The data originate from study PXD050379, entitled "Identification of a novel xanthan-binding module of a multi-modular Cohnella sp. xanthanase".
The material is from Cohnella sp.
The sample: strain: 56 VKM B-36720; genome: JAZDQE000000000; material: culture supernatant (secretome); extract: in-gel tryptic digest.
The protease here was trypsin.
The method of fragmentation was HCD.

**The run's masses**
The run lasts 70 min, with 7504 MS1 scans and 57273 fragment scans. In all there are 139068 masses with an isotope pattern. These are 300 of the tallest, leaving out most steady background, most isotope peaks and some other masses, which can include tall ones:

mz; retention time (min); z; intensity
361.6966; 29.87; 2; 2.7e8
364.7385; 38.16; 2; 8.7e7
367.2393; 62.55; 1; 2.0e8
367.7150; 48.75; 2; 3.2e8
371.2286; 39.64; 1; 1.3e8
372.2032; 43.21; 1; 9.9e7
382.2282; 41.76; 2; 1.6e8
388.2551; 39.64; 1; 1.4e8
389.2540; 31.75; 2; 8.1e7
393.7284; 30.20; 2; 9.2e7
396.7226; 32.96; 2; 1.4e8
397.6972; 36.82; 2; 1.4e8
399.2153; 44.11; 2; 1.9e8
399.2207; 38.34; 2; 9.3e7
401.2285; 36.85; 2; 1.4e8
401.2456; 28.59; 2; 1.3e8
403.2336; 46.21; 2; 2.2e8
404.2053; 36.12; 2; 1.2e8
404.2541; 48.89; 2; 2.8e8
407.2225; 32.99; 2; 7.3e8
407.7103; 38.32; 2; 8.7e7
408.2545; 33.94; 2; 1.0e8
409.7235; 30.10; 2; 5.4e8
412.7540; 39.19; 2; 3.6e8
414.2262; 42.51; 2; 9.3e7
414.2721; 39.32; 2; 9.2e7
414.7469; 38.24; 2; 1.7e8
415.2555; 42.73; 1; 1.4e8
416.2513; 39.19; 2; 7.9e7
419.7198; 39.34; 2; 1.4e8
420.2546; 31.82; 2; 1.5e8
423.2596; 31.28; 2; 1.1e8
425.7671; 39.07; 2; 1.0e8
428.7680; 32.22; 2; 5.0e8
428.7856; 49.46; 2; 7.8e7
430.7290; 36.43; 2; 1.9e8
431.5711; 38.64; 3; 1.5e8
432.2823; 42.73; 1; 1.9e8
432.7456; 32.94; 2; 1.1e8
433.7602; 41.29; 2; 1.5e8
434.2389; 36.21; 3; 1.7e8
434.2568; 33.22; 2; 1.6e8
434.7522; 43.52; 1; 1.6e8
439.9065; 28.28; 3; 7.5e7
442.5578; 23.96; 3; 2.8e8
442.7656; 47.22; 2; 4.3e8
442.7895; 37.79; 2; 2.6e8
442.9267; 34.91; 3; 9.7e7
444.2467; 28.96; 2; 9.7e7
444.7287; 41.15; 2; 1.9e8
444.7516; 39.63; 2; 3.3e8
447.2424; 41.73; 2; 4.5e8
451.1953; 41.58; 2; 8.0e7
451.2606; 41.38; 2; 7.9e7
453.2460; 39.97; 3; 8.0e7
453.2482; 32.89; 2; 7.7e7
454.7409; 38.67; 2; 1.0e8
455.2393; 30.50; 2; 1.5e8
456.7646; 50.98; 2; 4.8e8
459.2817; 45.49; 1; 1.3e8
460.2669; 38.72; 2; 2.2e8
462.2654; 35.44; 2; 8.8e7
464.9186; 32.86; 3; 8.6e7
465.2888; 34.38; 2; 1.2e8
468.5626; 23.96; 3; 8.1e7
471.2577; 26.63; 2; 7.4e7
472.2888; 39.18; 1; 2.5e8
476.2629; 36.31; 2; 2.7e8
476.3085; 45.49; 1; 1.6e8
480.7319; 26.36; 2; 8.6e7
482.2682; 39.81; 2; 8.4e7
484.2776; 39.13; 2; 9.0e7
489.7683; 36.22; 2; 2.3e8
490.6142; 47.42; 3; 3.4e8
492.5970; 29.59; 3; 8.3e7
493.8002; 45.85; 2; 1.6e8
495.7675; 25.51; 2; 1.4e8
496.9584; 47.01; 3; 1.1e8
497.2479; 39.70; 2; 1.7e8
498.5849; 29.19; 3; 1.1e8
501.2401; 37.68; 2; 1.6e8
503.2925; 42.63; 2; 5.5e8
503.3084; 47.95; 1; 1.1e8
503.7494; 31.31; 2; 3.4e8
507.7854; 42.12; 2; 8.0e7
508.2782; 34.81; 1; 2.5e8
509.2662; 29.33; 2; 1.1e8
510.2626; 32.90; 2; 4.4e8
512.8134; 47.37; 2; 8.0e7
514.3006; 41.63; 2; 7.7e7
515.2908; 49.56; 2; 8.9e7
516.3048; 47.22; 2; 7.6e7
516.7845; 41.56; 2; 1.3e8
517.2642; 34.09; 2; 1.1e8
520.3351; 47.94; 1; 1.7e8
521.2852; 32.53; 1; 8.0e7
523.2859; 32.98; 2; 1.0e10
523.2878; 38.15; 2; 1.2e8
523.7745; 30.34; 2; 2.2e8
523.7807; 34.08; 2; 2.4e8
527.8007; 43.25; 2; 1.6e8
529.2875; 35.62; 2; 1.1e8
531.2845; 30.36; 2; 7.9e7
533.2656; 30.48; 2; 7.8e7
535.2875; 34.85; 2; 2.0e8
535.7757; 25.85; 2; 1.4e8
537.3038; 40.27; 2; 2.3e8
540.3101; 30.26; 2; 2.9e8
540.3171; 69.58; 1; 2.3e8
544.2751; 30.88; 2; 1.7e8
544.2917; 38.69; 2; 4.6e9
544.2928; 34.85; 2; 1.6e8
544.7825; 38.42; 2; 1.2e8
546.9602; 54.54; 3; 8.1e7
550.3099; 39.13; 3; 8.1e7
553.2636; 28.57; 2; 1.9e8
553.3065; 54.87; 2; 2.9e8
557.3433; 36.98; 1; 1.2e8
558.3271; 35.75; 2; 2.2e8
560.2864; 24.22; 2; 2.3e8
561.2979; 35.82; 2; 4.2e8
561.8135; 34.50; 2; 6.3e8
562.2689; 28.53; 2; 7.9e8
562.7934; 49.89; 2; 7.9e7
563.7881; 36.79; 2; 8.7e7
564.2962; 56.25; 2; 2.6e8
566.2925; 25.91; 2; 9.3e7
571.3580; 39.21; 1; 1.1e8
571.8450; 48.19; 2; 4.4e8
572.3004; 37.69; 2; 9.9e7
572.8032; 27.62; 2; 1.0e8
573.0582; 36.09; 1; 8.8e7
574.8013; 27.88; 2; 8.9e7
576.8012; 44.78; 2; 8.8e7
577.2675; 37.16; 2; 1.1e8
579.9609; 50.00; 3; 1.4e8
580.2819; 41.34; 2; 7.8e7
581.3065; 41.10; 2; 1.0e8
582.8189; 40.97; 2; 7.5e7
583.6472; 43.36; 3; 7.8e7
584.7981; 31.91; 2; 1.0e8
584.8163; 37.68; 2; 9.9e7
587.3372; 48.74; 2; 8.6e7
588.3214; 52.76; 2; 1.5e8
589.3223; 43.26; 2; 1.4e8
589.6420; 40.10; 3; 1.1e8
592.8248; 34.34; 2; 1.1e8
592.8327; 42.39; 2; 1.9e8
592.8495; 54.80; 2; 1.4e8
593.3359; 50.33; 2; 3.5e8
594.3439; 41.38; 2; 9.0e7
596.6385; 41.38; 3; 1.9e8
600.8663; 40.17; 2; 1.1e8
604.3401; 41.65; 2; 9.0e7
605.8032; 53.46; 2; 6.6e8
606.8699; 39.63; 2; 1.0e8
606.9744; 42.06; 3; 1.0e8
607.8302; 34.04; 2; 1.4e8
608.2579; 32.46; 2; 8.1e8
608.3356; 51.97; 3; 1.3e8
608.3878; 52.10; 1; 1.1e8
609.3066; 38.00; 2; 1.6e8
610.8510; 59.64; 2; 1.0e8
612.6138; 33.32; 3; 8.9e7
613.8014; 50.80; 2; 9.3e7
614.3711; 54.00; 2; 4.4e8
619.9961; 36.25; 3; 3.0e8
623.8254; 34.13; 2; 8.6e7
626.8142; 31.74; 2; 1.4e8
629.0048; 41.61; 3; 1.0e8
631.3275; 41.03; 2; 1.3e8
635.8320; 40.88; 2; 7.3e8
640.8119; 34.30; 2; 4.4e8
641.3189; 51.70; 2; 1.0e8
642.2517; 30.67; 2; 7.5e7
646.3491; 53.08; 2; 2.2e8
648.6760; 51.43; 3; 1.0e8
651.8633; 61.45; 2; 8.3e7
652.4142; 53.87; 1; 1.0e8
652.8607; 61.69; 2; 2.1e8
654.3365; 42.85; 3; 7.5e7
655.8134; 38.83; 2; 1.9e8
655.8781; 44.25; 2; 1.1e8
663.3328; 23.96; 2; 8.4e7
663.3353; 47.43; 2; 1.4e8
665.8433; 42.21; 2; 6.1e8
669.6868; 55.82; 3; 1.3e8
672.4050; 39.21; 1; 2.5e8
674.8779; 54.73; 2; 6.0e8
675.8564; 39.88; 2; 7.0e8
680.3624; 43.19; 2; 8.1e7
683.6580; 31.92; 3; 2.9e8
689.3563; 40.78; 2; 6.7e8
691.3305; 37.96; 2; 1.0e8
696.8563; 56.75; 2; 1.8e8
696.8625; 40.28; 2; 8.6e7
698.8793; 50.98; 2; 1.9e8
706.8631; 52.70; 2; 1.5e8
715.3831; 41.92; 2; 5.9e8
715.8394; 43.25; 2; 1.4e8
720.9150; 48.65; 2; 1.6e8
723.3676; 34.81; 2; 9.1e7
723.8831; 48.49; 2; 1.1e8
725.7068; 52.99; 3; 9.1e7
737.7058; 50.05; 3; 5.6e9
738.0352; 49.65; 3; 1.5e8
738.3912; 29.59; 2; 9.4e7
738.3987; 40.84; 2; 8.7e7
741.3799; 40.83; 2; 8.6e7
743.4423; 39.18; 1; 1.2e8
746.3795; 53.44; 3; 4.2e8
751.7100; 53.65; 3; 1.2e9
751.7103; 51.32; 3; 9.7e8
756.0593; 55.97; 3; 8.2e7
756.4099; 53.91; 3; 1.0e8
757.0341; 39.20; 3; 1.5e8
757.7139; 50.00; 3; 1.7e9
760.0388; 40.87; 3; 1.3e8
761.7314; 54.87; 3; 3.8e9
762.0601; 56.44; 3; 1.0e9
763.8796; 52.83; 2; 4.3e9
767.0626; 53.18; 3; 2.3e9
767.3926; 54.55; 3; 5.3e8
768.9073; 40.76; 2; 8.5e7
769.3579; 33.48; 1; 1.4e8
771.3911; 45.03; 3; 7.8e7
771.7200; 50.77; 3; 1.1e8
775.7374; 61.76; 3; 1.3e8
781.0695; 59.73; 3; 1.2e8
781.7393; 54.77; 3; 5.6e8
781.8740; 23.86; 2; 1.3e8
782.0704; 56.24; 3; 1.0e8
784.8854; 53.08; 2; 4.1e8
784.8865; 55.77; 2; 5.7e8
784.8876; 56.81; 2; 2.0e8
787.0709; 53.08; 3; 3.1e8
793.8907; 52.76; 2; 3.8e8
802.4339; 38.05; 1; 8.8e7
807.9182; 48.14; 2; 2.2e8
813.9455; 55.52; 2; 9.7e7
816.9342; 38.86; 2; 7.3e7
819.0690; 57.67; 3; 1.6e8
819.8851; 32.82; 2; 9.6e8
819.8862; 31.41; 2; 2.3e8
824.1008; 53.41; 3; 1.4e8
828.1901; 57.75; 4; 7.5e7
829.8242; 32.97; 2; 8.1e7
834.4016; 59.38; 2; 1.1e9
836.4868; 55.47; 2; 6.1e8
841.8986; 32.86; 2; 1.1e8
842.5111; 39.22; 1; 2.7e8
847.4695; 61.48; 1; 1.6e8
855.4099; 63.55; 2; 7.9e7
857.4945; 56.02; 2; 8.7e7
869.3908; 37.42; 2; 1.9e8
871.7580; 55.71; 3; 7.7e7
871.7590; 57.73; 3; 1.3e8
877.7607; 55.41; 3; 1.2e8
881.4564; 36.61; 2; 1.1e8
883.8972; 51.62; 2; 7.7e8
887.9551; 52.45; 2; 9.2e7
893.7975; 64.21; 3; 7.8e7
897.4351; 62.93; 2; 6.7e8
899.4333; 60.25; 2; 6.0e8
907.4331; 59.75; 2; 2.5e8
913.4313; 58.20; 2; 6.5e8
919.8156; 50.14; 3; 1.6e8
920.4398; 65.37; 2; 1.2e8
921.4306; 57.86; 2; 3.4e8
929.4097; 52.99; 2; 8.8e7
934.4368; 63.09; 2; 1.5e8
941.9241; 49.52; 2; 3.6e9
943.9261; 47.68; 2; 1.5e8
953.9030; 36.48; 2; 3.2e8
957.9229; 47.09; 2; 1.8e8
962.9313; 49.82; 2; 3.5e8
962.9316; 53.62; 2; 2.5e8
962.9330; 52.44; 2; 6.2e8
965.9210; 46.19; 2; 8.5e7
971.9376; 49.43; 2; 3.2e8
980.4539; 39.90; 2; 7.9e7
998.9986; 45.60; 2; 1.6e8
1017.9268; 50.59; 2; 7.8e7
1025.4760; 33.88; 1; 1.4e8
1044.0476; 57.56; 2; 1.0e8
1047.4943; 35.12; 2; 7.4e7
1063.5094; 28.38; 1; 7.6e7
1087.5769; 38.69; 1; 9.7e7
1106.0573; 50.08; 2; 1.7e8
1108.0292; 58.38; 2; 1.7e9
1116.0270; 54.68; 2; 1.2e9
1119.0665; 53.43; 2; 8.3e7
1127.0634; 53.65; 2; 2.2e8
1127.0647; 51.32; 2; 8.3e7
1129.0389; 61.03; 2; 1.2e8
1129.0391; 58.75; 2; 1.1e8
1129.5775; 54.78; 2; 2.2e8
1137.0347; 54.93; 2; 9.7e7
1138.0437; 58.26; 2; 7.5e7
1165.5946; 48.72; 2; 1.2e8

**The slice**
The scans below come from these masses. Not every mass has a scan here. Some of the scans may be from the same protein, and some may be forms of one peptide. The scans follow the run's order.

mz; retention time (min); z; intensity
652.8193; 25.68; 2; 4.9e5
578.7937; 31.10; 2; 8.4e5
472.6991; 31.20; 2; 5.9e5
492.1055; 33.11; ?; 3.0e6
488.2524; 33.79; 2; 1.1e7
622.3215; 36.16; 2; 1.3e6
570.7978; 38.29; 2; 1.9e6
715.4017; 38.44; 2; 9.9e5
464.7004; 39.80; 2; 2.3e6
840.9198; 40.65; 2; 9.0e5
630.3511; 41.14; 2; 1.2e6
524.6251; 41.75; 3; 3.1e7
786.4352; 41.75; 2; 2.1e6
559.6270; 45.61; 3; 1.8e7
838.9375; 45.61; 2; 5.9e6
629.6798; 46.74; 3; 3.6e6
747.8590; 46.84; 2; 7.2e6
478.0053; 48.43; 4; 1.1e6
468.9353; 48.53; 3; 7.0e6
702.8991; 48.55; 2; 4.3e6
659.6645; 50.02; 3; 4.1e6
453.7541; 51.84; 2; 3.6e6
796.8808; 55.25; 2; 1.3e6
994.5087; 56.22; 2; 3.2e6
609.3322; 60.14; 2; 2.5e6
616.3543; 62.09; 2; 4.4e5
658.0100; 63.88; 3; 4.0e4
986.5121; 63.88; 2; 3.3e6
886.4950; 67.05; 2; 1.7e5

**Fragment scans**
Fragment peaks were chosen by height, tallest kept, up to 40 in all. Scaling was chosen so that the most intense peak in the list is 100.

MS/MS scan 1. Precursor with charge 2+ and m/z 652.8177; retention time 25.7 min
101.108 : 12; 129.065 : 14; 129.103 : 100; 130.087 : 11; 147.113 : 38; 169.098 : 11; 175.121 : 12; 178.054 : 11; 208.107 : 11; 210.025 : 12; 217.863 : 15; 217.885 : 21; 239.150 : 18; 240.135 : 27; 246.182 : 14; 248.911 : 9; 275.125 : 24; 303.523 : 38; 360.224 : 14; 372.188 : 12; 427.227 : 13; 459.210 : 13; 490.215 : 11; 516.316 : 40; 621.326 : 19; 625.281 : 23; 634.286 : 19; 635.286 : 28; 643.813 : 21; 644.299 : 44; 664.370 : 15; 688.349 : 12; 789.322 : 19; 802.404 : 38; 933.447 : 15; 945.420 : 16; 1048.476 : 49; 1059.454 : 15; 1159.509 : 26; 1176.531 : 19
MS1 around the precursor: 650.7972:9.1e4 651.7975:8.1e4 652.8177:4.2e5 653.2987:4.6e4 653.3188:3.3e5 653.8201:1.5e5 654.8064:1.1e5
Matches: {"KQDMGGGDGVNVK": "high, 99%"}
Source protein: Uncharacterized protein (KB449_06030, A0ABT6TCF1, Cohnella hashimotonis)
Fragment assignments: y1 147.113, y2 246.182, y3 360.224, y5 516.316, y9 802.404, y10 933.447, y11 1048.476, y12 1176.531, b3 372.188, b8 789.322, b10 945.420, b11 1059.454, y1-H2O 129.103, y1-NH3 130.087, y12-NH3 1159.509, b2-H2O 239.150, b2-NH3 240.135, a1 101.108, prec-H2O(2+) 643.813, prec-NH3(2+) 644.299

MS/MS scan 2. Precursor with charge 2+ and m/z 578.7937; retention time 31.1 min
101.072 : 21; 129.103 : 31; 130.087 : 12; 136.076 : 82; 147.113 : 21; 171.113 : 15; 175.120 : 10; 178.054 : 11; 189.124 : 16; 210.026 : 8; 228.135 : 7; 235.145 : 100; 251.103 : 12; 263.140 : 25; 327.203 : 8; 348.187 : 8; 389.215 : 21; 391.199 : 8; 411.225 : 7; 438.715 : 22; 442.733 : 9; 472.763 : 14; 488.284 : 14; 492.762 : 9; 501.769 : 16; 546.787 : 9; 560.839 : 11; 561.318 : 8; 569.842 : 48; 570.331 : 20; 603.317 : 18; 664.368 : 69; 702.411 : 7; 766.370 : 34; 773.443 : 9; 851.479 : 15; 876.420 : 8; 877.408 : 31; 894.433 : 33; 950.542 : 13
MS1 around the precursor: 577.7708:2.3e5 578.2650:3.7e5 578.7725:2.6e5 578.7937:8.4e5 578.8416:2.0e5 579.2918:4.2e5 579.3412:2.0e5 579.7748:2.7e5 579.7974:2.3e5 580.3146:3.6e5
Matches: {"(ac)-M(ox)GHAGAIISGGK": "very low, 30%"}
Source protein: Succinate--CoA ligase [ADP-forming] subunit alpha (sucD, A0ABT6THC8, Cohnella hashimotonis), if the peptide is right
Fragment assignments: y1 147.113, y4 348.187, y8 702.411, y9 773.443, y1-H2O 129.103, y1-NH3 130.087

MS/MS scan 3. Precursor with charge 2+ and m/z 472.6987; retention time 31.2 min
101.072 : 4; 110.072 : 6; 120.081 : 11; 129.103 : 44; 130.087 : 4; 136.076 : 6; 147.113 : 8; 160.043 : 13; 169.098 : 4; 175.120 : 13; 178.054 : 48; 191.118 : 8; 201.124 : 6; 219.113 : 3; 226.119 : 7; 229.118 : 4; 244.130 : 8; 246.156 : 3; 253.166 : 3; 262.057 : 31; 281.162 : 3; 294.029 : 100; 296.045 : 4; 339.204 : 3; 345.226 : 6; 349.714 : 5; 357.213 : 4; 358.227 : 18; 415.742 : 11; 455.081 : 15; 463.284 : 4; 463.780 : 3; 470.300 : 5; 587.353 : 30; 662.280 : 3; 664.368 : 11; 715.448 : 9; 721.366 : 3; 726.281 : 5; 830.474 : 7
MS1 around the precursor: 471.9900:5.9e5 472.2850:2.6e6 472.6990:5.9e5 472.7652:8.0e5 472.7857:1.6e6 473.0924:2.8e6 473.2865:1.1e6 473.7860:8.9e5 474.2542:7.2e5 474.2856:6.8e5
Matches: {"AFM(ox)DGMEK": "low, 50%", "AFMDGM(ox)EK": "low, 40%"}
Source protein: Thioredoxin family protein (KB449_21570, A0ABT6TLE8, Cohnella hashimotonis)
Fragment assignments, taking the likeliest candidate: y1 147.113, y6 726.281, b2 219.113, y1-H2O 129.103, y1-NH3 130.087, y6-CH4SO 662.280, a2 191.118, Imm-F 120.081

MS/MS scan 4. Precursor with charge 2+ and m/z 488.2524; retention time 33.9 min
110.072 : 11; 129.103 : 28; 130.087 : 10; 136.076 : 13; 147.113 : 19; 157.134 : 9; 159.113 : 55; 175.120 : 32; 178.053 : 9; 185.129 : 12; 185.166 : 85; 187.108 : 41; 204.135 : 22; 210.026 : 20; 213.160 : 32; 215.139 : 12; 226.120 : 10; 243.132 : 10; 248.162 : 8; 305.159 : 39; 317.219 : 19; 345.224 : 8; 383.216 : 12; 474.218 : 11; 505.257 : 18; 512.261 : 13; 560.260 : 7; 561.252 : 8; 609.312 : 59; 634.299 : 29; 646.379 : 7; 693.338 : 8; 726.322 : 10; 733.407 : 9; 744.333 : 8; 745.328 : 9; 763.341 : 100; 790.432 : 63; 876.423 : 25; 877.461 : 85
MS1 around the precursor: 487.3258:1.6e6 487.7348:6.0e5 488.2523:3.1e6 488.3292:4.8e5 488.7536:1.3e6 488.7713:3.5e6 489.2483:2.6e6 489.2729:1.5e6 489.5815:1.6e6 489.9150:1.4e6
Matches: {"VLEEC(cam)GIR": "high, 99%"}
Source protein: Succinate--CoA ligase [ADP-forming] subunit alpha (sucD, A0ABT6THC8, Cohnella hashimotonis)
Fragment assignments: y1 175.120, y3 345.224, y4 505.257, y5 634.299, y6 763.341, y7 876.423, b2 213.160, y6-H2O 745.328, a2 185.166

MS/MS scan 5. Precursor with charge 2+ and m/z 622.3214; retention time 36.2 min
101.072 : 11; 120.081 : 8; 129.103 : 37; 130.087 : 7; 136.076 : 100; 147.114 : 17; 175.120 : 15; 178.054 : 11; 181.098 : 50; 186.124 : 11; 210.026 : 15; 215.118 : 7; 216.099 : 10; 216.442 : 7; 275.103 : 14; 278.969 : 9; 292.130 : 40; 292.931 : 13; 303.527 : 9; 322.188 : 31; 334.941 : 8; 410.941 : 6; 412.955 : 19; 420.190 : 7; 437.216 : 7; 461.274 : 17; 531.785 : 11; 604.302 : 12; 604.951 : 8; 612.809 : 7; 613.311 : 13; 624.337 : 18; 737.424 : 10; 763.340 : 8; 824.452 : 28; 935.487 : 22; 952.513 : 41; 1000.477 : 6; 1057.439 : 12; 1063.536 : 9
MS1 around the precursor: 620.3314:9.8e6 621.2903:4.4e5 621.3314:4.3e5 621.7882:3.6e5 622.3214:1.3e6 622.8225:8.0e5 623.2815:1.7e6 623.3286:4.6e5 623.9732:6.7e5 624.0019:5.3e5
Matches: {"YQQSLYSQVK": "high, 99%"}
Source protein: Uncharacterized protein (KB449_06030, A0ABT6TCF1, Cohnella hashimotonis)
Fragment assignments: y1 147.114, y4 461.274, y5 624.337, y6 737.424, y7 824.452, y8 952.513, b2 292.130, b3 420.190, y1-H2O 129.103, y1-NH3 130.087, y8-NH3 935.487, y9-H2O(2+) 531.785, b2-NH3 275.103, prec-H2O(2+) 613.311, int QS 216.099, Imm-Q 101.072, Imm-Y 136.076

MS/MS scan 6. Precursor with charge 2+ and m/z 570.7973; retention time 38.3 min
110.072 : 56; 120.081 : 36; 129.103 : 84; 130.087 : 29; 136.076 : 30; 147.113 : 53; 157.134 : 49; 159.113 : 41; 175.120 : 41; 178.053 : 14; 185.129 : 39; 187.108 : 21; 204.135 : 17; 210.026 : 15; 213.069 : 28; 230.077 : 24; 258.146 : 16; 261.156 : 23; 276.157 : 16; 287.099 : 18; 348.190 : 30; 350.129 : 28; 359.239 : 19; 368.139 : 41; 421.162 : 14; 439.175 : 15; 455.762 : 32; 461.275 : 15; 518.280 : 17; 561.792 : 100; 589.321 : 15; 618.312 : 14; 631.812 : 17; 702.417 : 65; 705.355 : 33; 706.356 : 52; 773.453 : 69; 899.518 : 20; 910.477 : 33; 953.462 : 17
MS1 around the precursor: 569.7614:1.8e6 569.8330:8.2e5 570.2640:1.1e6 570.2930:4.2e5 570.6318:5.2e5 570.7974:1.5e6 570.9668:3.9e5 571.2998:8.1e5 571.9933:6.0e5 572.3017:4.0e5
Matches: {"(ac)-MGHAGAIISGGK": "medium, 80%"}
Source protein: Succinate--CoA ligase [ADP-forming] subunit alpha (sucD, A0ABT6THC8, Cohnella hashimotonis), if the peptide is right
Fragment assignments: y1 147.113, y2 204.135, y3 261.156, y4 348.190, y5 461.275, y8 702.417, y9 773.453, y10(2+) 455.762, b3 368.139, b4 439.175, y1-H2O 129.103, y1-NH3 130.087, y2-NH3 187.108, b2-H2O 213.069, b3-H2O 350.129, b4-H2O 421.162, prec-H2O(2+) 561.792, int AI-CO 157.134, int AI 185.129, int ISG 258.146, Imm-H 110.072

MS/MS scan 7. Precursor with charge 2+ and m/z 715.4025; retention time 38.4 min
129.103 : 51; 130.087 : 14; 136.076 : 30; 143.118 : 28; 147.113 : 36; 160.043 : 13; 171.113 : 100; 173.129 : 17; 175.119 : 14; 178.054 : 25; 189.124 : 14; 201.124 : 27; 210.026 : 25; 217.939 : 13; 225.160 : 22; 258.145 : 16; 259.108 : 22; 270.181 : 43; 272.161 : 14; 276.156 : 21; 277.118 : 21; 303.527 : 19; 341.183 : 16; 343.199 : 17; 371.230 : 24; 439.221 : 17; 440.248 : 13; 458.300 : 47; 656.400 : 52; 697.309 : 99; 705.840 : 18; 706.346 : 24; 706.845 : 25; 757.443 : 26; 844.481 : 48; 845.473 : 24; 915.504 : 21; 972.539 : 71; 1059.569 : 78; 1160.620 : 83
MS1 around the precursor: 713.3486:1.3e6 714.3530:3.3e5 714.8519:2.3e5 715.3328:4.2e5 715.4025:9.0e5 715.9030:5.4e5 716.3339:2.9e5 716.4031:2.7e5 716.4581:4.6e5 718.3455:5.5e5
Matches: {"VAVTSGASTPTPLTK": "high, 99%"}
Source protein: 4-hydroxy-3-methylbut-2-enyl diphosphate reductase (ispH, A0ABT6TCY5, Cohnella hashimotonis)
Fragment assignments: y1 147.113, y4 458.300, y6 656.400, y7 757.443, y8 844.481, y10 972.539, y11 1059.569, y12 1160.620, b2 171.113, b3 270.181, b4 371.230, y1-H2O 129.103, y1-NH3 130.087, b5-H2O 440.248, a2 143.118, int VT-CO 173.129, int VT 201.124, int AVT 272.161

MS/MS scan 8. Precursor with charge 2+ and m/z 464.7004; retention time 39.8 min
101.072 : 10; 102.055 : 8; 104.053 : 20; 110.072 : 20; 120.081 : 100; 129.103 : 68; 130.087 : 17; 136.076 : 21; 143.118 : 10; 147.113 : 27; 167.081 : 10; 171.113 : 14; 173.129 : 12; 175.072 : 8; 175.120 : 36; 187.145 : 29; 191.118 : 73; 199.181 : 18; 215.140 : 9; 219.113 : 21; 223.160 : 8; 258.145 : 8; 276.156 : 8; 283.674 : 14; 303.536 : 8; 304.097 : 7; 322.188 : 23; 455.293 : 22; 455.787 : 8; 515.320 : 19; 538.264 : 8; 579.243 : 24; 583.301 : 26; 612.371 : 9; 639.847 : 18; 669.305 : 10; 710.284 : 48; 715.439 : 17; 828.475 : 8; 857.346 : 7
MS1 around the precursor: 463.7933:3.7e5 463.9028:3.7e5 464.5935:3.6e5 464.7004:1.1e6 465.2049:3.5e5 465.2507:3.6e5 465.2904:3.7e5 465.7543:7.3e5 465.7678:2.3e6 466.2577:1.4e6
Matches: {"AFMDGMEK": "high, 98%"}
Source protein: Thioredoxin family protein (KB449_21570, A0ABT6TLE8, Cohnella hashimotonis)
Fragment assignments: y1 147.113, y2 276.156, y5 579.243, y6 710.284, y7 857.346, b2 219.113, y1-H2O 129.103, y1-NH3 130.087, y2-H2O 258.145, a2 191.118, int MDG 304.097, Imm-E 102.055, Imm-M 104.053, Imm-F 120.081

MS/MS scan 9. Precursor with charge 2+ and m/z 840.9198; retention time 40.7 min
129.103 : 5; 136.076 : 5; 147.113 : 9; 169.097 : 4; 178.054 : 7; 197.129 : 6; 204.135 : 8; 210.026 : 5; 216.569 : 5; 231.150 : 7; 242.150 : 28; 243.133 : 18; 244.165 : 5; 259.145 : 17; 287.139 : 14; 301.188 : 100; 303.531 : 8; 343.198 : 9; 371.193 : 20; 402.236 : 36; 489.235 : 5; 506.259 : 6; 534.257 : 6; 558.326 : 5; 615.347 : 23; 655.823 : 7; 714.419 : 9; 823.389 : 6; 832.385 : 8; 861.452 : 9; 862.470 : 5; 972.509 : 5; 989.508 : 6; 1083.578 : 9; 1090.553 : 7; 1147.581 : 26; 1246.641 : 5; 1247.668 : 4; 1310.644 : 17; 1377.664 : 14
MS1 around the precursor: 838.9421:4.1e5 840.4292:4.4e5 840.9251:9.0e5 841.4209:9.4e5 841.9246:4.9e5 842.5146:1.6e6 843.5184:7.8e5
Matches: {"GALEYGTQM(ox)VGGVTPGK": "high, 99%"}
Source protein: Succinate--CoA ligase [ADP-forming] subunit alpha (sucD, A0ABT6THC8, Cohnella hashimotonis)
Fragment assignments: y1 147.113, y2 204.135, y3 301.188, y4 402.236, y6 558.326, y7 615.347, y8 714.419, y9 861.452, y10 989.508, y11 1090.553, y12 1147.581, y13 1310.644, y13(2+) 655.823, b3 242.150, b4 371.193, b5 534.257, y1-H2O 129.103, y12-CH4SO 1083.578, y13-CH4SO 1246.641, a4 343.198, a5 506.259, int LE 243.133, Imm-Y 136.076

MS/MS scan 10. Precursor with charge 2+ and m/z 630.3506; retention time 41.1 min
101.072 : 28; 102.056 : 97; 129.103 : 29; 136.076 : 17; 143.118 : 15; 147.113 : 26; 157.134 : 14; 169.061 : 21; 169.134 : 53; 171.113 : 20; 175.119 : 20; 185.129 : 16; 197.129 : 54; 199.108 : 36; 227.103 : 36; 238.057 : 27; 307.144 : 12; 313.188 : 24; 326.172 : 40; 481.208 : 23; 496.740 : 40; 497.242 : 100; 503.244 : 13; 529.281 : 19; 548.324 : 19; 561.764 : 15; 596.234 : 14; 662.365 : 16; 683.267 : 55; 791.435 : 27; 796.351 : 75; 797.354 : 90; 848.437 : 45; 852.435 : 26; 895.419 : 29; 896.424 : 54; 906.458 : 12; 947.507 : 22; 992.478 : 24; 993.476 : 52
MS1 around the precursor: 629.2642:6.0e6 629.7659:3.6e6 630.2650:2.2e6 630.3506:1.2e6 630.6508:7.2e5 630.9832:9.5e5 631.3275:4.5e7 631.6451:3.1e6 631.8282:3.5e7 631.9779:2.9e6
Matches: {"LAQVSEEISGVK": "fairly high, 90%"}
Source protein: 4-hydroxy-3-methylbut-2-enyl diphosphate reductase (ispH, A0ABT6TCY5, Cohnella hashimotonis)
Fragment assignments: y1 147.113, y8 848.437, y9 947.507, b2 185.129, b3 313.188, y1-H2O 129.103, y10-H2O(2+) 529.281, a2 157.134, Imm-Q 101.072, Imm-E 102.056

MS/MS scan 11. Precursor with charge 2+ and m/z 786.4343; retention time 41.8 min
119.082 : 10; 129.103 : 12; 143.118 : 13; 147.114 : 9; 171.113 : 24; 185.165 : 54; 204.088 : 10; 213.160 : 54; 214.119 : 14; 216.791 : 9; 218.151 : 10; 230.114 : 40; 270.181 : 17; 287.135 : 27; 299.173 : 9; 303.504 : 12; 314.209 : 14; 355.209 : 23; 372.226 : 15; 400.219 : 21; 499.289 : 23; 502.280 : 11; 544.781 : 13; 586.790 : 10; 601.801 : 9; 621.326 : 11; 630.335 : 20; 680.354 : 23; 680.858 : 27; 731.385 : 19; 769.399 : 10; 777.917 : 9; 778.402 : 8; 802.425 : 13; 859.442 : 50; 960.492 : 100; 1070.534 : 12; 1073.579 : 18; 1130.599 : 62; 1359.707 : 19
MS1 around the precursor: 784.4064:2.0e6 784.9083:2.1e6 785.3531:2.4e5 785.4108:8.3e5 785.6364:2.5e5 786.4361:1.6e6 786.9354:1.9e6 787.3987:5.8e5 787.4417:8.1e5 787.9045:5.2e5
Matches: {"VITQGITGATGAFHAK": "high, 99%"}
Source protein: Succinate--CoA ligase [ADP-forming] subunit alpha (sucD, A0ABT6THC8, Cohnella hashimotonis)
Fragment assignments: y1 147.114, y2 218.151, y3 355.209, y4 502.280, y6 630.335, y7 731.385, y8 802.425, y9 859.442, y10 960.492, y11 1073.579, y12 1130.599, y14 1359.707, y14(2+) 680.354, b2 213.160, b3 314.209, b5 499.289, y1-H2O 129.103, y13-NH3(2+) 621.326, a2 185.165, prec-NH3(2+) 777.917, int GI-CO 143.118, int GI 171.113, int TQ 230.114, int TQG 287.135, int QGI 299.173, int ITQG 400.219, y14(2+) iso1 680.858

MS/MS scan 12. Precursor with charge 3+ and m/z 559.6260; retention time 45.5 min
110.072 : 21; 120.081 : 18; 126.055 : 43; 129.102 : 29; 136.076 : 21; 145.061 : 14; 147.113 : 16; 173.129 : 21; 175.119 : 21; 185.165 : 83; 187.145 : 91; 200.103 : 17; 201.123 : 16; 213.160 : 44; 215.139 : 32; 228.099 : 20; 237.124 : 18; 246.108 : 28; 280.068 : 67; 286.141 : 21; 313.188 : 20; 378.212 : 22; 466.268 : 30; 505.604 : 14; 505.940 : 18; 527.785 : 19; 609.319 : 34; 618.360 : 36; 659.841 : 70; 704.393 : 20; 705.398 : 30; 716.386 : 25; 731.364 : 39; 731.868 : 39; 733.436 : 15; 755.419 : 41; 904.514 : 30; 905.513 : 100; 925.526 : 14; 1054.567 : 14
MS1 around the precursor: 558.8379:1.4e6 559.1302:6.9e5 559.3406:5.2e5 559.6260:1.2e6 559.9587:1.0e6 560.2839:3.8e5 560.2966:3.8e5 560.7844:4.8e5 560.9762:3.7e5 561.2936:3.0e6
Matches: {"SGTLTYEAVHQLTTR": "high, 99%"}
Source protein: Succinate--CoA ligase [ADP-forming] subunit alpha (sucD, A0ABT6THC8, Cohnella hashimotonis)
Fragment assignments: y1 175.119, y5 618.360, y6 755.419, y6(2+) 378.212, y8 925.526, y9 1054.567, y9(2+) 527.785, y10(2+) 609.319, y11(2+) 659.841, y12(2+) 716.386, b2 145.061, b3 246.108, b3-H2O 228.099, Imm-H 110.072, Imm-Y 136.076

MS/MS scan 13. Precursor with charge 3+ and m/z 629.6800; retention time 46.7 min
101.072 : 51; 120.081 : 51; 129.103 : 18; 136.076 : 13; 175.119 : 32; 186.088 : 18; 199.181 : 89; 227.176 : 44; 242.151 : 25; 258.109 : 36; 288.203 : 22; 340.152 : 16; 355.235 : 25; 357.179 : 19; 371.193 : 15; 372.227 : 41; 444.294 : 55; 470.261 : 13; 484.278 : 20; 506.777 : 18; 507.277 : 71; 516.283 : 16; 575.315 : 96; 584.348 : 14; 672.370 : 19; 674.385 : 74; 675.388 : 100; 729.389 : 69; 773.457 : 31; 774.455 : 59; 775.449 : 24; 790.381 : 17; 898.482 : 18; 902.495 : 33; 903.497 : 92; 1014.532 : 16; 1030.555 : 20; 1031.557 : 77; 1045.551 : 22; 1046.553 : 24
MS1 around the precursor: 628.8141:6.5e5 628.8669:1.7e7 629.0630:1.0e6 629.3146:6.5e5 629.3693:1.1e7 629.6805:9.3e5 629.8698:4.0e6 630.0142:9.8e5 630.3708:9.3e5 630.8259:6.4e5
Matches: {"ANMTKPVVGFIGGATAPAGK": "fairly high, 90%"}
Source protein: Succinate--CoA ligase [ADP-forming] subunit alpha (sucD, A0ABT6THC8, Cohnella hashimotonis)
Fragment assignments: y4 372.227, y8 672.370, y9 729.389, b2 186.088, b9 898.482, b10 1045.551, y1-H2O 129.103, Imm-F 120.081, b10 iso1 1046.553
Probably co-isolated: ILQEVVGTEIR (2+), giving y1 175.119, b2 227.176, y2 288.203, b3 355.235, b4 484.278, y5 575.315, y6 674.385, y7 773.457, y8 902.495, y9 1030.555

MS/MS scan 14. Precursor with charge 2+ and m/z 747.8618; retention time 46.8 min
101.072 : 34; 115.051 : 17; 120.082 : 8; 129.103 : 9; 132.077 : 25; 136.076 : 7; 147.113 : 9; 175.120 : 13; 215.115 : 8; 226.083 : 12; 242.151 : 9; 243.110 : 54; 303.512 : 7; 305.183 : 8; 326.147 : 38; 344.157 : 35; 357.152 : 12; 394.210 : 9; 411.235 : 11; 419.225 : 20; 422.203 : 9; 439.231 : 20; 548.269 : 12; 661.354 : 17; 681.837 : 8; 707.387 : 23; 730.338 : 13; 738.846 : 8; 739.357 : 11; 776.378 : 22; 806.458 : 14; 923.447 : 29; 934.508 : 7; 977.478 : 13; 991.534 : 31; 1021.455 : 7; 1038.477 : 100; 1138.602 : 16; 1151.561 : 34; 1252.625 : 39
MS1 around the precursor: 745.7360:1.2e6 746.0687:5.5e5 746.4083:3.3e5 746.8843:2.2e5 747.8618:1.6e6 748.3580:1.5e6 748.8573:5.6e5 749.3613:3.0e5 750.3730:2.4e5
Matches: {"GGQTIDFDLENGTK": "high, 99%"}
Source protein: a variant or close relative of Succinate--CoA ligase [ADP-forming] subunit alpha (sucD, A0ABT6THC8, Cohnella hashimotonis)
Fragment assignments: y1 147.113, y3 305.183, y4 419.225, y5 548.269, y6 661.354, y7 776.378, y8 923.447, y9 1038.477, y10 1151.561, b2 115.051, b3 243.110, b4 344.157, y1-H2O 129.103, y9-NH3 1021.455, y12-H2O(2+) 681.837, b3-NH3 226.083, b4-H2O 326.147, b5-H2O 439.231, a3 215.115, Imm-Q 101.072, Imm-F 120.082

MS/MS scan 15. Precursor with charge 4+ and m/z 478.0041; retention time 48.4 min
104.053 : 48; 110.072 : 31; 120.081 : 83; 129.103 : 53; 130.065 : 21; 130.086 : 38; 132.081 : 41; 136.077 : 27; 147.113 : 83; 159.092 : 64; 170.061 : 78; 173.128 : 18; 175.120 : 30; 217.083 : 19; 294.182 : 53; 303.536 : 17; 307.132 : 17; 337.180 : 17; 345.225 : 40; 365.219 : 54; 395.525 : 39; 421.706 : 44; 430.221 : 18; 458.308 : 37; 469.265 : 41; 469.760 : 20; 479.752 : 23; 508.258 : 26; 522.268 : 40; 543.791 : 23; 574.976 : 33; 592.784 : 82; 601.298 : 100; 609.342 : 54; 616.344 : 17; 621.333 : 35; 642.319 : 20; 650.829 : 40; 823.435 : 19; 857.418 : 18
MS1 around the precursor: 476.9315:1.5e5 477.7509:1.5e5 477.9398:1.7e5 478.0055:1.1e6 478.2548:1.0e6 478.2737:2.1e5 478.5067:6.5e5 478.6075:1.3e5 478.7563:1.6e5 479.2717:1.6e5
Matches: {"WGPRPQHVQDVMIAFK": "high, 99%"}
Source protein: Thioredoxin family protein (KB449_21570, A0ABT6TLE8, Cohnella hashimotonis)
Fragment assignments: y1 147.113, y2 294.182, y3 365.219, y5 609.342, y7 823.435, y15(3+) 574.976, b7(2+) 430.221, b8(2+) 479.752, b10(2+) 601.298, b11(2+) 650.829, y1-H2O 129.103, y1-NH3 130.086, b7-NH3(2+) 421.706, b10-NH3(2+) 592.784, b11-NH3(2+) 642.319, Imm-M 104.053, Imm-H 110.072, Imm-F 120.081, Imm-W 159.092

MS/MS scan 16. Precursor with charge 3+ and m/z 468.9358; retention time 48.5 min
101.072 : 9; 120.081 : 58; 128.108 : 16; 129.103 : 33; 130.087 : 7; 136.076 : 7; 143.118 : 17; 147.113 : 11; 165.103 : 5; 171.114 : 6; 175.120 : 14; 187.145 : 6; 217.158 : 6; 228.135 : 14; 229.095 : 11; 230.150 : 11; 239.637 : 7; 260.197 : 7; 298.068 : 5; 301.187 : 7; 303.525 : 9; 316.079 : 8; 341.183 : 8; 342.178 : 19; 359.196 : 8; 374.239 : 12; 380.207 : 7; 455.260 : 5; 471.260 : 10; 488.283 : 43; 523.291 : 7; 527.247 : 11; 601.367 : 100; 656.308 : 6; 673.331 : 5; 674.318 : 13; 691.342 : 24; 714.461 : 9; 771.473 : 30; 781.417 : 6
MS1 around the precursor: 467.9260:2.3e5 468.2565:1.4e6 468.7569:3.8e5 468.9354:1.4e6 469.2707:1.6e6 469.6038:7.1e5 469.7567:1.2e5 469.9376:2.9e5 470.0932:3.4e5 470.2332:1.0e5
Matches: {"TKEFQGILNNLK": "high, 99%"}
Source protein: Large ribosomal subunit protein uL4 (rplD, A0ABT6T980, Cohnella hashimotonis)
Fragment assignments: y1 147.113, y2 260.197, y3 374.239, y4 488.283, y5 601.367, y5(2+) 301.187, y7 771.473, b2 230.150, b3 359.196, b6 691.342, y1-H2O 129.103, y1-NH3 130.087, y4-NH3 471.260, b3-H2O 341.183, b6-H2O 673.331, b6-NH3 674.318, int GI-CO 143.118, int GI 171.114, int LN 228.135, int NN 229.095, int LNN 342.178, int ILNN 455.260, Imm-Q 101.072, Imm-F 120.081

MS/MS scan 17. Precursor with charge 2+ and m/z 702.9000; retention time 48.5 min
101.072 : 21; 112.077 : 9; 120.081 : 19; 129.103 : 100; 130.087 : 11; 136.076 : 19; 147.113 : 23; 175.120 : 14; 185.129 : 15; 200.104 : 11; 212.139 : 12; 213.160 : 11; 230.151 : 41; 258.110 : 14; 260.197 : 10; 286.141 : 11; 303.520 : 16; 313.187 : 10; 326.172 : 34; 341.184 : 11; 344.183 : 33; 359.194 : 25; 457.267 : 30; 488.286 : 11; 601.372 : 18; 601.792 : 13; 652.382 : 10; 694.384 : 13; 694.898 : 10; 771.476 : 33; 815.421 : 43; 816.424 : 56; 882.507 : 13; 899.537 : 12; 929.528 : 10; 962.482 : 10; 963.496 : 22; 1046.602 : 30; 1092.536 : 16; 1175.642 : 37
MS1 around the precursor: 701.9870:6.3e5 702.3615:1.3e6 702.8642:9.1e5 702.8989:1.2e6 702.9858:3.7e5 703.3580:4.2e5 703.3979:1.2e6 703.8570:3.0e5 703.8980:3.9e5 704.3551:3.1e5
Same neutral mass as scan 16, at another charge and at about the same time. Shared peaks include that scan's b2, b3, y1, y2, y4, y5 and y7.
Matches: {"TKEFQGILNNLK": "high, 99%"}
Source protein: Large ribosomal subunit protein uL4 (rplD, A0ABT6T980, Cohnella hashimotonis)
Fragment assignments: y1 147.113, y2 260.197, y4 488.286, y5 601.372, y7 771.476, y8 899.537, y9 1046.602, y10 1175.642, y11(2+) 652.382, b2 230.151, b3 359.194, y1-H2O 129.103, y1-NH3 130.087, y8-NH3 882.507, b2-H2O 212.139, b3-H2O 341.184, prec-NH3(2+) 694.384, Imm-Q 101.072, Imm-F 120.081

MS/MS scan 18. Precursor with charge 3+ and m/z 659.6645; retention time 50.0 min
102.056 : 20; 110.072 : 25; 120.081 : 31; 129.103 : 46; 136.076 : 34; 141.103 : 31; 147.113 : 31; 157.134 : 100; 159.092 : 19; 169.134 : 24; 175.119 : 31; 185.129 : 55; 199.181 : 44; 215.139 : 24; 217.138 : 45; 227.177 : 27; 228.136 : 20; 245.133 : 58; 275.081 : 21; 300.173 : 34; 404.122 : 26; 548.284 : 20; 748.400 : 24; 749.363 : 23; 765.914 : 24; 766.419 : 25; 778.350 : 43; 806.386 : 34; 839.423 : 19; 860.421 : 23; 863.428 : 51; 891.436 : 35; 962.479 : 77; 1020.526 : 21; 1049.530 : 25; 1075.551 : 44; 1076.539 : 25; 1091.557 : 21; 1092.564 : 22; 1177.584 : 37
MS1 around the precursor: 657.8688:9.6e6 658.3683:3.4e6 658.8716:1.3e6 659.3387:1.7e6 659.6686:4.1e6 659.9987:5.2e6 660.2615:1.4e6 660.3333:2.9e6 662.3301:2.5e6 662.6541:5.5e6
Matches: {"ALNC(cam)EVLGASVDSIYTHK": "fairly high, 90%"}
Source protein: Peroxiredoxin (KB449_06460, A0ABT6TCP5, Cohnella hashimotonis)
Fragment assignments: y1 147.113, y4 548.284, y6 748.400, y7 863.428, y9 1049.530, y11 1177.584, b2 185.129, y1-H2O 129.103, a2 157.134, int NC(cam)E 404.122, Imm-E 102.056, Imm-H 110.072, Imm-Y 136.076

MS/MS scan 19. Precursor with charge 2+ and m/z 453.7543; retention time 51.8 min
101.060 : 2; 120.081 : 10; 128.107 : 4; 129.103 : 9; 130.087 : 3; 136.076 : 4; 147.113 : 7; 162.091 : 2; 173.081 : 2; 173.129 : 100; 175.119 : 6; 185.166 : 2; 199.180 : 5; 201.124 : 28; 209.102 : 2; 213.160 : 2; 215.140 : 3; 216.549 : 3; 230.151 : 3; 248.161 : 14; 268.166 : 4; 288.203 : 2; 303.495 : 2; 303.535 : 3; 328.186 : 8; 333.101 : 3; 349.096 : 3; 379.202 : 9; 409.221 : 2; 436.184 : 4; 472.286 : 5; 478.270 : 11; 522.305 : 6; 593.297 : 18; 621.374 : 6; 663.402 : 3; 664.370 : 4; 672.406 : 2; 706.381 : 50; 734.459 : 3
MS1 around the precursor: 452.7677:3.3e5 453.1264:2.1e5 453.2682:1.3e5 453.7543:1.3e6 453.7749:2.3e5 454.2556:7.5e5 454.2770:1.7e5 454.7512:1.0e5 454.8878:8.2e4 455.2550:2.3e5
Matches: {"SLLDVMTK": "high, 99%"}
Source protein: DUF1573 domain-containing protein (KB449_00095, A0ABT6T943, Cohnella hashimotonis)
Fragment assignments: y1 147.113, y2 248.161, y3 379.202, y4 478.270, y5 593.297, y6 706.381, b2 201.124, y1-H2O 129.103, y1-NH3 130.087, y2-H2O 230.151, a2 173.129, int LDV 328.186

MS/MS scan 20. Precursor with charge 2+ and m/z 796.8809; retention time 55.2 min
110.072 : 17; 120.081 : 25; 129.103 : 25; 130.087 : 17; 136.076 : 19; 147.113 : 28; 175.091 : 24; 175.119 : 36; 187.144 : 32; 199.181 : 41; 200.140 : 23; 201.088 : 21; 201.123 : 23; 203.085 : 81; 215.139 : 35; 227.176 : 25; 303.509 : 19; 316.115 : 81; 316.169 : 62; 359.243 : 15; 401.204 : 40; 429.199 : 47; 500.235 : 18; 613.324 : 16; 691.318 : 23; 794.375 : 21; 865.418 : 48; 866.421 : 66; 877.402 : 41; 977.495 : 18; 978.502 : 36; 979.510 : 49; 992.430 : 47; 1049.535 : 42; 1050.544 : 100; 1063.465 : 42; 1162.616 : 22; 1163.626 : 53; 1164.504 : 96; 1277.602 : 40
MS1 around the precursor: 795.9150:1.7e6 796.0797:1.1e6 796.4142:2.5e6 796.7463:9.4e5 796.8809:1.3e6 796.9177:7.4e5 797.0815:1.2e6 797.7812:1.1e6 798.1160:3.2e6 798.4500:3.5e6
Matches: {"AMIITADWC(cam)GDALR": "high, 99%"}
Source protein: Thioredoxin family protein (KB449_21570, A0ABT6TLE8, Cohnella hashimotonis)
Fragment assignments: y1 175.119, y3 359.243, y6 691.318, y7 877.402, y8 992.430, y9 1063.465, y10 1164.504, y11 1277.602, b2 203.085, b3 316.169, a2 175.091, int ITAD 401.204

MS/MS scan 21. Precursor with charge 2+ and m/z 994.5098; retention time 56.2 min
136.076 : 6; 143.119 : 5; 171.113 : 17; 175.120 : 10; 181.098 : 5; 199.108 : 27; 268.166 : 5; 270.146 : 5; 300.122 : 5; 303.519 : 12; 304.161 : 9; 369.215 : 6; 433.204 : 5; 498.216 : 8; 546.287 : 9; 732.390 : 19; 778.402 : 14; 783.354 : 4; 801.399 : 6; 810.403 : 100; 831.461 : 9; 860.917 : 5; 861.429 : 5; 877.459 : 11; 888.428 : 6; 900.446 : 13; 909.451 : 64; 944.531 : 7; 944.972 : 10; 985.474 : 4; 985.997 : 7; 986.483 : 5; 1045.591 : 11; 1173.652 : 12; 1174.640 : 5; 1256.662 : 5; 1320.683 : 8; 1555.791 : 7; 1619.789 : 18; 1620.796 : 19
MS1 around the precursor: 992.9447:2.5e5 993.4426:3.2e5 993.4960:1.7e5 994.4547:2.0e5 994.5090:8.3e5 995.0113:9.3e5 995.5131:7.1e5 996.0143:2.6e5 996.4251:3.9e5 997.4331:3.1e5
Matches: {"VAPTPSDM(diox)GATLVAVLEER": "fairly high, 85%"}
Source protein: Succinate--CoA ligase [ADP-forming] subunit alpha (sucD, A0ABT6THC8, Cohnella hashimotonis)
Fragment assignments: y1 175.120, y2 304.161, y3 433.204, y4 546.287, y12 1320.683, y15 1619.789, y15(2+) 810.403, y16(2+) 860.917, y17(2+) 909.451, y18(2+) 944.972, b2 171.113, b3 268.166, b4 369.215, b16 1555.791, y15-H2O(2+) 801.399, y17-H2O(2+) 900.446, a2 143.119, prec-NH3(2+) 985.997, int PT-H2O 181.098, int PT 199.108, int APT 270.146, int PSD 300.122, int PTPSD 498.216, y15 iso1 1620.796

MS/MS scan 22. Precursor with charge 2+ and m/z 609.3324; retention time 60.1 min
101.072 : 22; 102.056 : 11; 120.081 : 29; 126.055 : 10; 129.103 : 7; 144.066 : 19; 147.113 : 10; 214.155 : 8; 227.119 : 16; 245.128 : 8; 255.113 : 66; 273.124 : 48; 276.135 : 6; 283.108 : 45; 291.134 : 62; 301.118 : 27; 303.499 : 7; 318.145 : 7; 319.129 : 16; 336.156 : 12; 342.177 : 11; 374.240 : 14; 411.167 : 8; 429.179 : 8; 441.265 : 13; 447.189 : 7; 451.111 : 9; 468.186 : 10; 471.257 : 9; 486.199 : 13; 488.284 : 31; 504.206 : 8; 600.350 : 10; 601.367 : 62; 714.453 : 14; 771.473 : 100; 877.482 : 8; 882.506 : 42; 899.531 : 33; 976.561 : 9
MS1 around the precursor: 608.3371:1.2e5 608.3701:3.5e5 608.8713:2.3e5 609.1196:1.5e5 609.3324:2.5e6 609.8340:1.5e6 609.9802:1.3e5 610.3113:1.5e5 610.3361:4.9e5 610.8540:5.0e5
Relative to scan 17, this peptide measures about 187.14 Da lighter. Shared peaks include scan 17's y1, y4, y5, y7 and y8.
Matches: {"(ac)-EFQGILNNLK": "medium, 70%"}
Source protein: Large ribosomal subunit protein uL4 (rplD, A0ABT6T980, Cohnella hashimotonis), if the peptide is right
Fragment assignments: y1 147.113, y3 374.240, y4 488.284, y5 601.367, y6 714.453, y7 771.473, y8 899.531, b2 319.129, b3 447.189, b4 504.206, y1-H2O 129.103, y4-NH3 471.257, y8-NH3 882.506, b2-H2O 301.118, b3-H2O 429.179, b4-H2O 486.199, a1 144.066, a2 291.134, int FQ 276.135, int LNN 342.177, Imm-Q 101.072, Imm-E 102.056, Imm-F 120.081

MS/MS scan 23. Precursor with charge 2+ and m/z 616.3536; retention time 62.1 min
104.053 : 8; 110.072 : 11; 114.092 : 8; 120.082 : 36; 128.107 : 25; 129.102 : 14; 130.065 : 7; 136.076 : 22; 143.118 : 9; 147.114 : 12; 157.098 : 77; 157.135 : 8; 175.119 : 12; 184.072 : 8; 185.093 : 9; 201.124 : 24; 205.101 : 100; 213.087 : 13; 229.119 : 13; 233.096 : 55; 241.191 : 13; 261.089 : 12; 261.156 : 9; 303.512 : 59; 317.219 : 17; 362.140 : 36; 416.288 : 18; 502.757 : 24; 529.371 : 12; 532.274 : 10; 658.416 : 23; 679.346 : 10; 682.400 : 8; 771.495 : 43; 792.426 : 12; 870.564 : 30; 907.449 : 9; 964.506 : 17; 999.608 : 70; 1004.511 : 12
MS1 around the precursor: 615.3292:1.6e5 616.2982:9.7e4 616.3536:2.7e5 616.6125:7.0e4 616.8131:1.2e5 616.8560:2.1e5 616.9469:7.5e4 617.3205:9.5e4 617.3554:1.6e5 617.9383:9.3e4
Matches: {"TMEVLELVGLK": "high, 99%"}
Source protein: Cell division ATP-binding protein FtsE (ftsE, A0A3D9KBP3, Cohnella phaseoli)
Fragment assignments: y1 147.114, y3 317.219, y4 416.288, y5 529.371, y6 658.416, y7 771.495, y8 870.564, y9 999.608, b2 233.096, b3 362.140, y1-H2O 129.102, a2 205.101, int VG 157.098, int EV-CO 201.124, int EV 229.119, int ME 261.089, Imm-M 104.053

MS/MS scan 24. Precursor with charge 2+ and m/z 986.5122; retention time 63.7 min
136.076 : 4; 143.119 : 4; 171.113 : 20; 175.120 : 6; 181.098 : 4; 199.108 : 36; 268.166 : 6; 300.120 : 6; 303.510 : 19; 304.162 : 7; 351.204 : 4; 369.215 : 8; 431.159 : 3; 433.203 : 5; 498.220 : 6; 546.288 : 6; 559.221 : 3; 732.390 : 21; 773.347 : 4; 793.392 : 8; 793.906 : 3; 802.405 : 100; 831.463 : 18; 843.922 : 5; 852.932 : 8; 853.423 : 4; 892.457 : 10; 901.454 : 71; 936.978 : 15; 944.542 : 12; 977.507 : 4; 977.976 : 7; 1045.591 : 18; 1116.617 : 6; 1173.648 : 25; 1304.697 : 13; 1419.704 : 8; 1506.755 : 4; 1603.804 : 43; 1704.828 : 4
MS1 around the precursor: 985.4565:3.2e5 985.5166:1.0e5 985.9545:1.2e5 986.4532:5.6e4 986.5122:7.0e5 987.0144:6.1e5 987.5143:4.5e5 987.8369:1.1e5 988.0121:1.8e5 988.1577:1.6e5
Compared with scan 21, the neutral mass is about 16.00 Da lighter. The peaks in common include that scan's b2, b3, b4, y1, y2, y3 and y4. Shifted by that mass, divided by the ion's charge: that scan's y12 to 1304.697, y15 to 1603.804, y15(2+) to 802.405, y16(2+) to 852.932, y17(2+) to 901.454.
Matches: {"VAPTPSDM(ox)GATLVAVLEER": "high, 99%"}
Source protein: Succinate--CoA ligase [ADP-forming] subunit alpha (sucD, A0ABT6THC8, Cohnella hashimotonis)
Fragment assignments: y1 175.120, y2 304.162, y3 433.203, y4 546.288, y12 1304.697, y13 1419.704, y14 1506.755, y15 1603.804, y15(2+) 802.405, y16 1704.828, y16(2+) 852.932, y17(2+) 901.454, y18(2+) 936.978, b2 171.113, b3 268.166, b4 369.215, y15-H2O(2+) 793.392, y15-NH3(2+) 793.906, y16-H2O(2+) 843.922, y17-H2O(2+) 892.457, b4-H2O 351.204, a2 143.119, prec-H2O(2+) 977.507, int PT-H2O 181.098, int PT 199.108, int PSD 300.120, int PTPSD 498.220

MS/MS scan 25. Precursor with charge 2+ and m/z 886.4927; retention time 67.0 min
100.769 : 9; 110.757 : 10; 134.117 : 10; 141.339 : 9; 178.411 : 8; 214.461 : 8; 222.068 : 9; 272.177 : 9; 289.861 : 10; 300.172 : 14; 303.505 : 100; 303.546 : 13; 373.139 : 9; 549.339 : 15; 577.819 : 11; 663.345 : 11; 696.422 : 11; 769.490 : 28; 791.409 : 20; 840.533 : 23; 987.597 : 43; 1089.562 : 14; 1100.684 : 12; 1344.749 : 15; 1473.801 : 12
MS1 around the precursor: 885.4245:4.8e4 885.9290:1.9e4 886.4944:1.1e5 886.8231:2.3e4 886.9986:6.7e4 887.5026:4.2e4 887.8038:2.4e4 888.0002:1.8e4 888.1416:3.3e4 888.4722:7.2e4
Matches: {"IWQDEIFAPVLSVVR": "fairly high, 90%"}
Source protein: Malonate-semialdehyde dehydrogenase (iolA, A0A3D9IME2, Cohnella phaseoli)
Fragment assignments: y7 769.490, y8 840.533, y9 987.597, y10 1100.684, y12 1344.749, b2 300.172, a2 272.177, int QDE 373.139

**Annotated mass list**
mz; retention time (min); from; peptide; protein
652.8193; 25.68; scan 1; KQDMGGGDGVNVK; Uncharacterized protein (A0ABT6TCF1)
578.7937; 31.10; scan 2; (ac)-M(ox)GHAGAIISGGK (only a guess); sucD, if the peptide is right
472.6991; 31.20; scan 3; AFM(ox)DGMEK (site uncertain); Thioredoxin family protein (A0ABT6TLE8)
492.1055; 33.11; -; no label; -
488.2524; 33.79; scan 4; VLEEC(cam)GIR; sucD
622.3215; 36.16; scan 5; YQQSLYSQVK; Uncharacterized protein (A0ABT6TCF1)
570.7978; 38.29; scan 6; (ac)-MGHAGAIISGGK (uncertain); sucD, if the peptide is right
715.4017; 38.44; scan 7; VAVTSGASTPTPLTK; ispH
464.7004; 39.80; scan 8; AFMDGMEK; Thioredoxin family protein (A0ABT6TLE8)
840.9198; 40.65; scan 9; GALEYGTQM(ox)VGGVTPGK; sucD
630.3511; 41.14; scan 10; LAQVSEEISGVK; ispH
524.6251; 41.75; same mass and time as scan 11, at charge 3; VITQGITGATGAFHAK; sucD
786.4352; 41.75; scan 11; VITQGITGATGAFHAK; sucD
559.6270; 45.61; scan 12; SGTLTYEAVHQLTTR; sucD
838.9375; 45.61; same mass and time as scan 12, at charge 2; SGTLTYEAVHQLTTR; sucD
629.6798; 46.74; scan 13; ANMTKPVVGFIGGATAPAGK; sucD
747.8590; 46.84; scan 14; GGQTIDFDLENGTK; a variant or close relative of sucD
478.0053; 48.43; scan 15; WGPRPQHVQDVMIAFK; Thioredoxin family protein (A0ABT6TLE8)
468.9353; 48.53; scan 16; TKEFQGILNNLK; rplD
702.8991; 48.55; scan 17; TKEFQGILNNLK; rplD
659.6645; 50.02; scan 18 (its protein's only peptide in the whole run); ALNC(cam)EVLGASVDSIYTHK; Peroxiredoxin (A0ABT6TCP5) (rests on one peptide)
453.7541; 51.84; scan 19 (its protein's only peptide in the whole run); SLLDVMTK; DUF1573 domain-containing protein (A0ABT6T943) (rests on one peptide)
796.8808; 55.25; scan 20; AMIITADWC(cam)GDALR; Thioredoxin family protein (A0ABT6TLE8)
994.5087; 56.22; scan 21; VAPTPSDM(diox)GATLVAVLEER; sucD
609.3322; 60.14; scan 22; (ac)-EFQGILNNLK (uncertain); rplD, if the peptide is right
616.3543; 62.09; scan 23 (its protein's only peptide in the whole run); TMEVLELVGLK; ftsE (rests on one peptide)
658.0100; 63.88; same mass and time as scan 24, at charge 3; VAPTPSDM(ox)GATLVAVLEER; sucD
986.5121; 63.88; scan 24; VAPTPSDM(ox)GATLVAVLEER; sucD
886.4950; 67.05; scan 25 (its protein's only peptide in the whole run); IWQDEIFAPVLSVVR; iolA (rests on one peptide)

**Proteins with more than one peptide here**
- Scans 1 and 5: 2 peptides of Uncharacterized protein (KB449_06030, A0ABT6TCF1, Cohnella hashimotonis). These scans cover residues 163-172 and 541-553 of its 769 residues.
- Scans 3, 8, 15 and 20: 3 peptides of Thioredoxin family protein (KB449_21570, A0ABT6TLE8, Cohnella hashimotonis). These scans cover residues 17-24, 58-71 and 126-141 of its 188 residues.
- Scans 4, 9, 11, 12, 13, 14, 21 and 24: 7 peptides of Succinate--CoA ligase [ADP-forming] subunit alpha (sucD, A0ABT6THC8, Cohnella hashimotonis) or of its close relatives. Scans 2 and 6 may belong here too.
- Scans 7 and 10: 2 peptides of 4-hydroxy-3-methylbut-2-enyl diphosphate reductase (ispH, A0ABT6TCY5, Cohnella hashimotonis). These scans cover residues 232-243 and 264-278 of its 316 residues.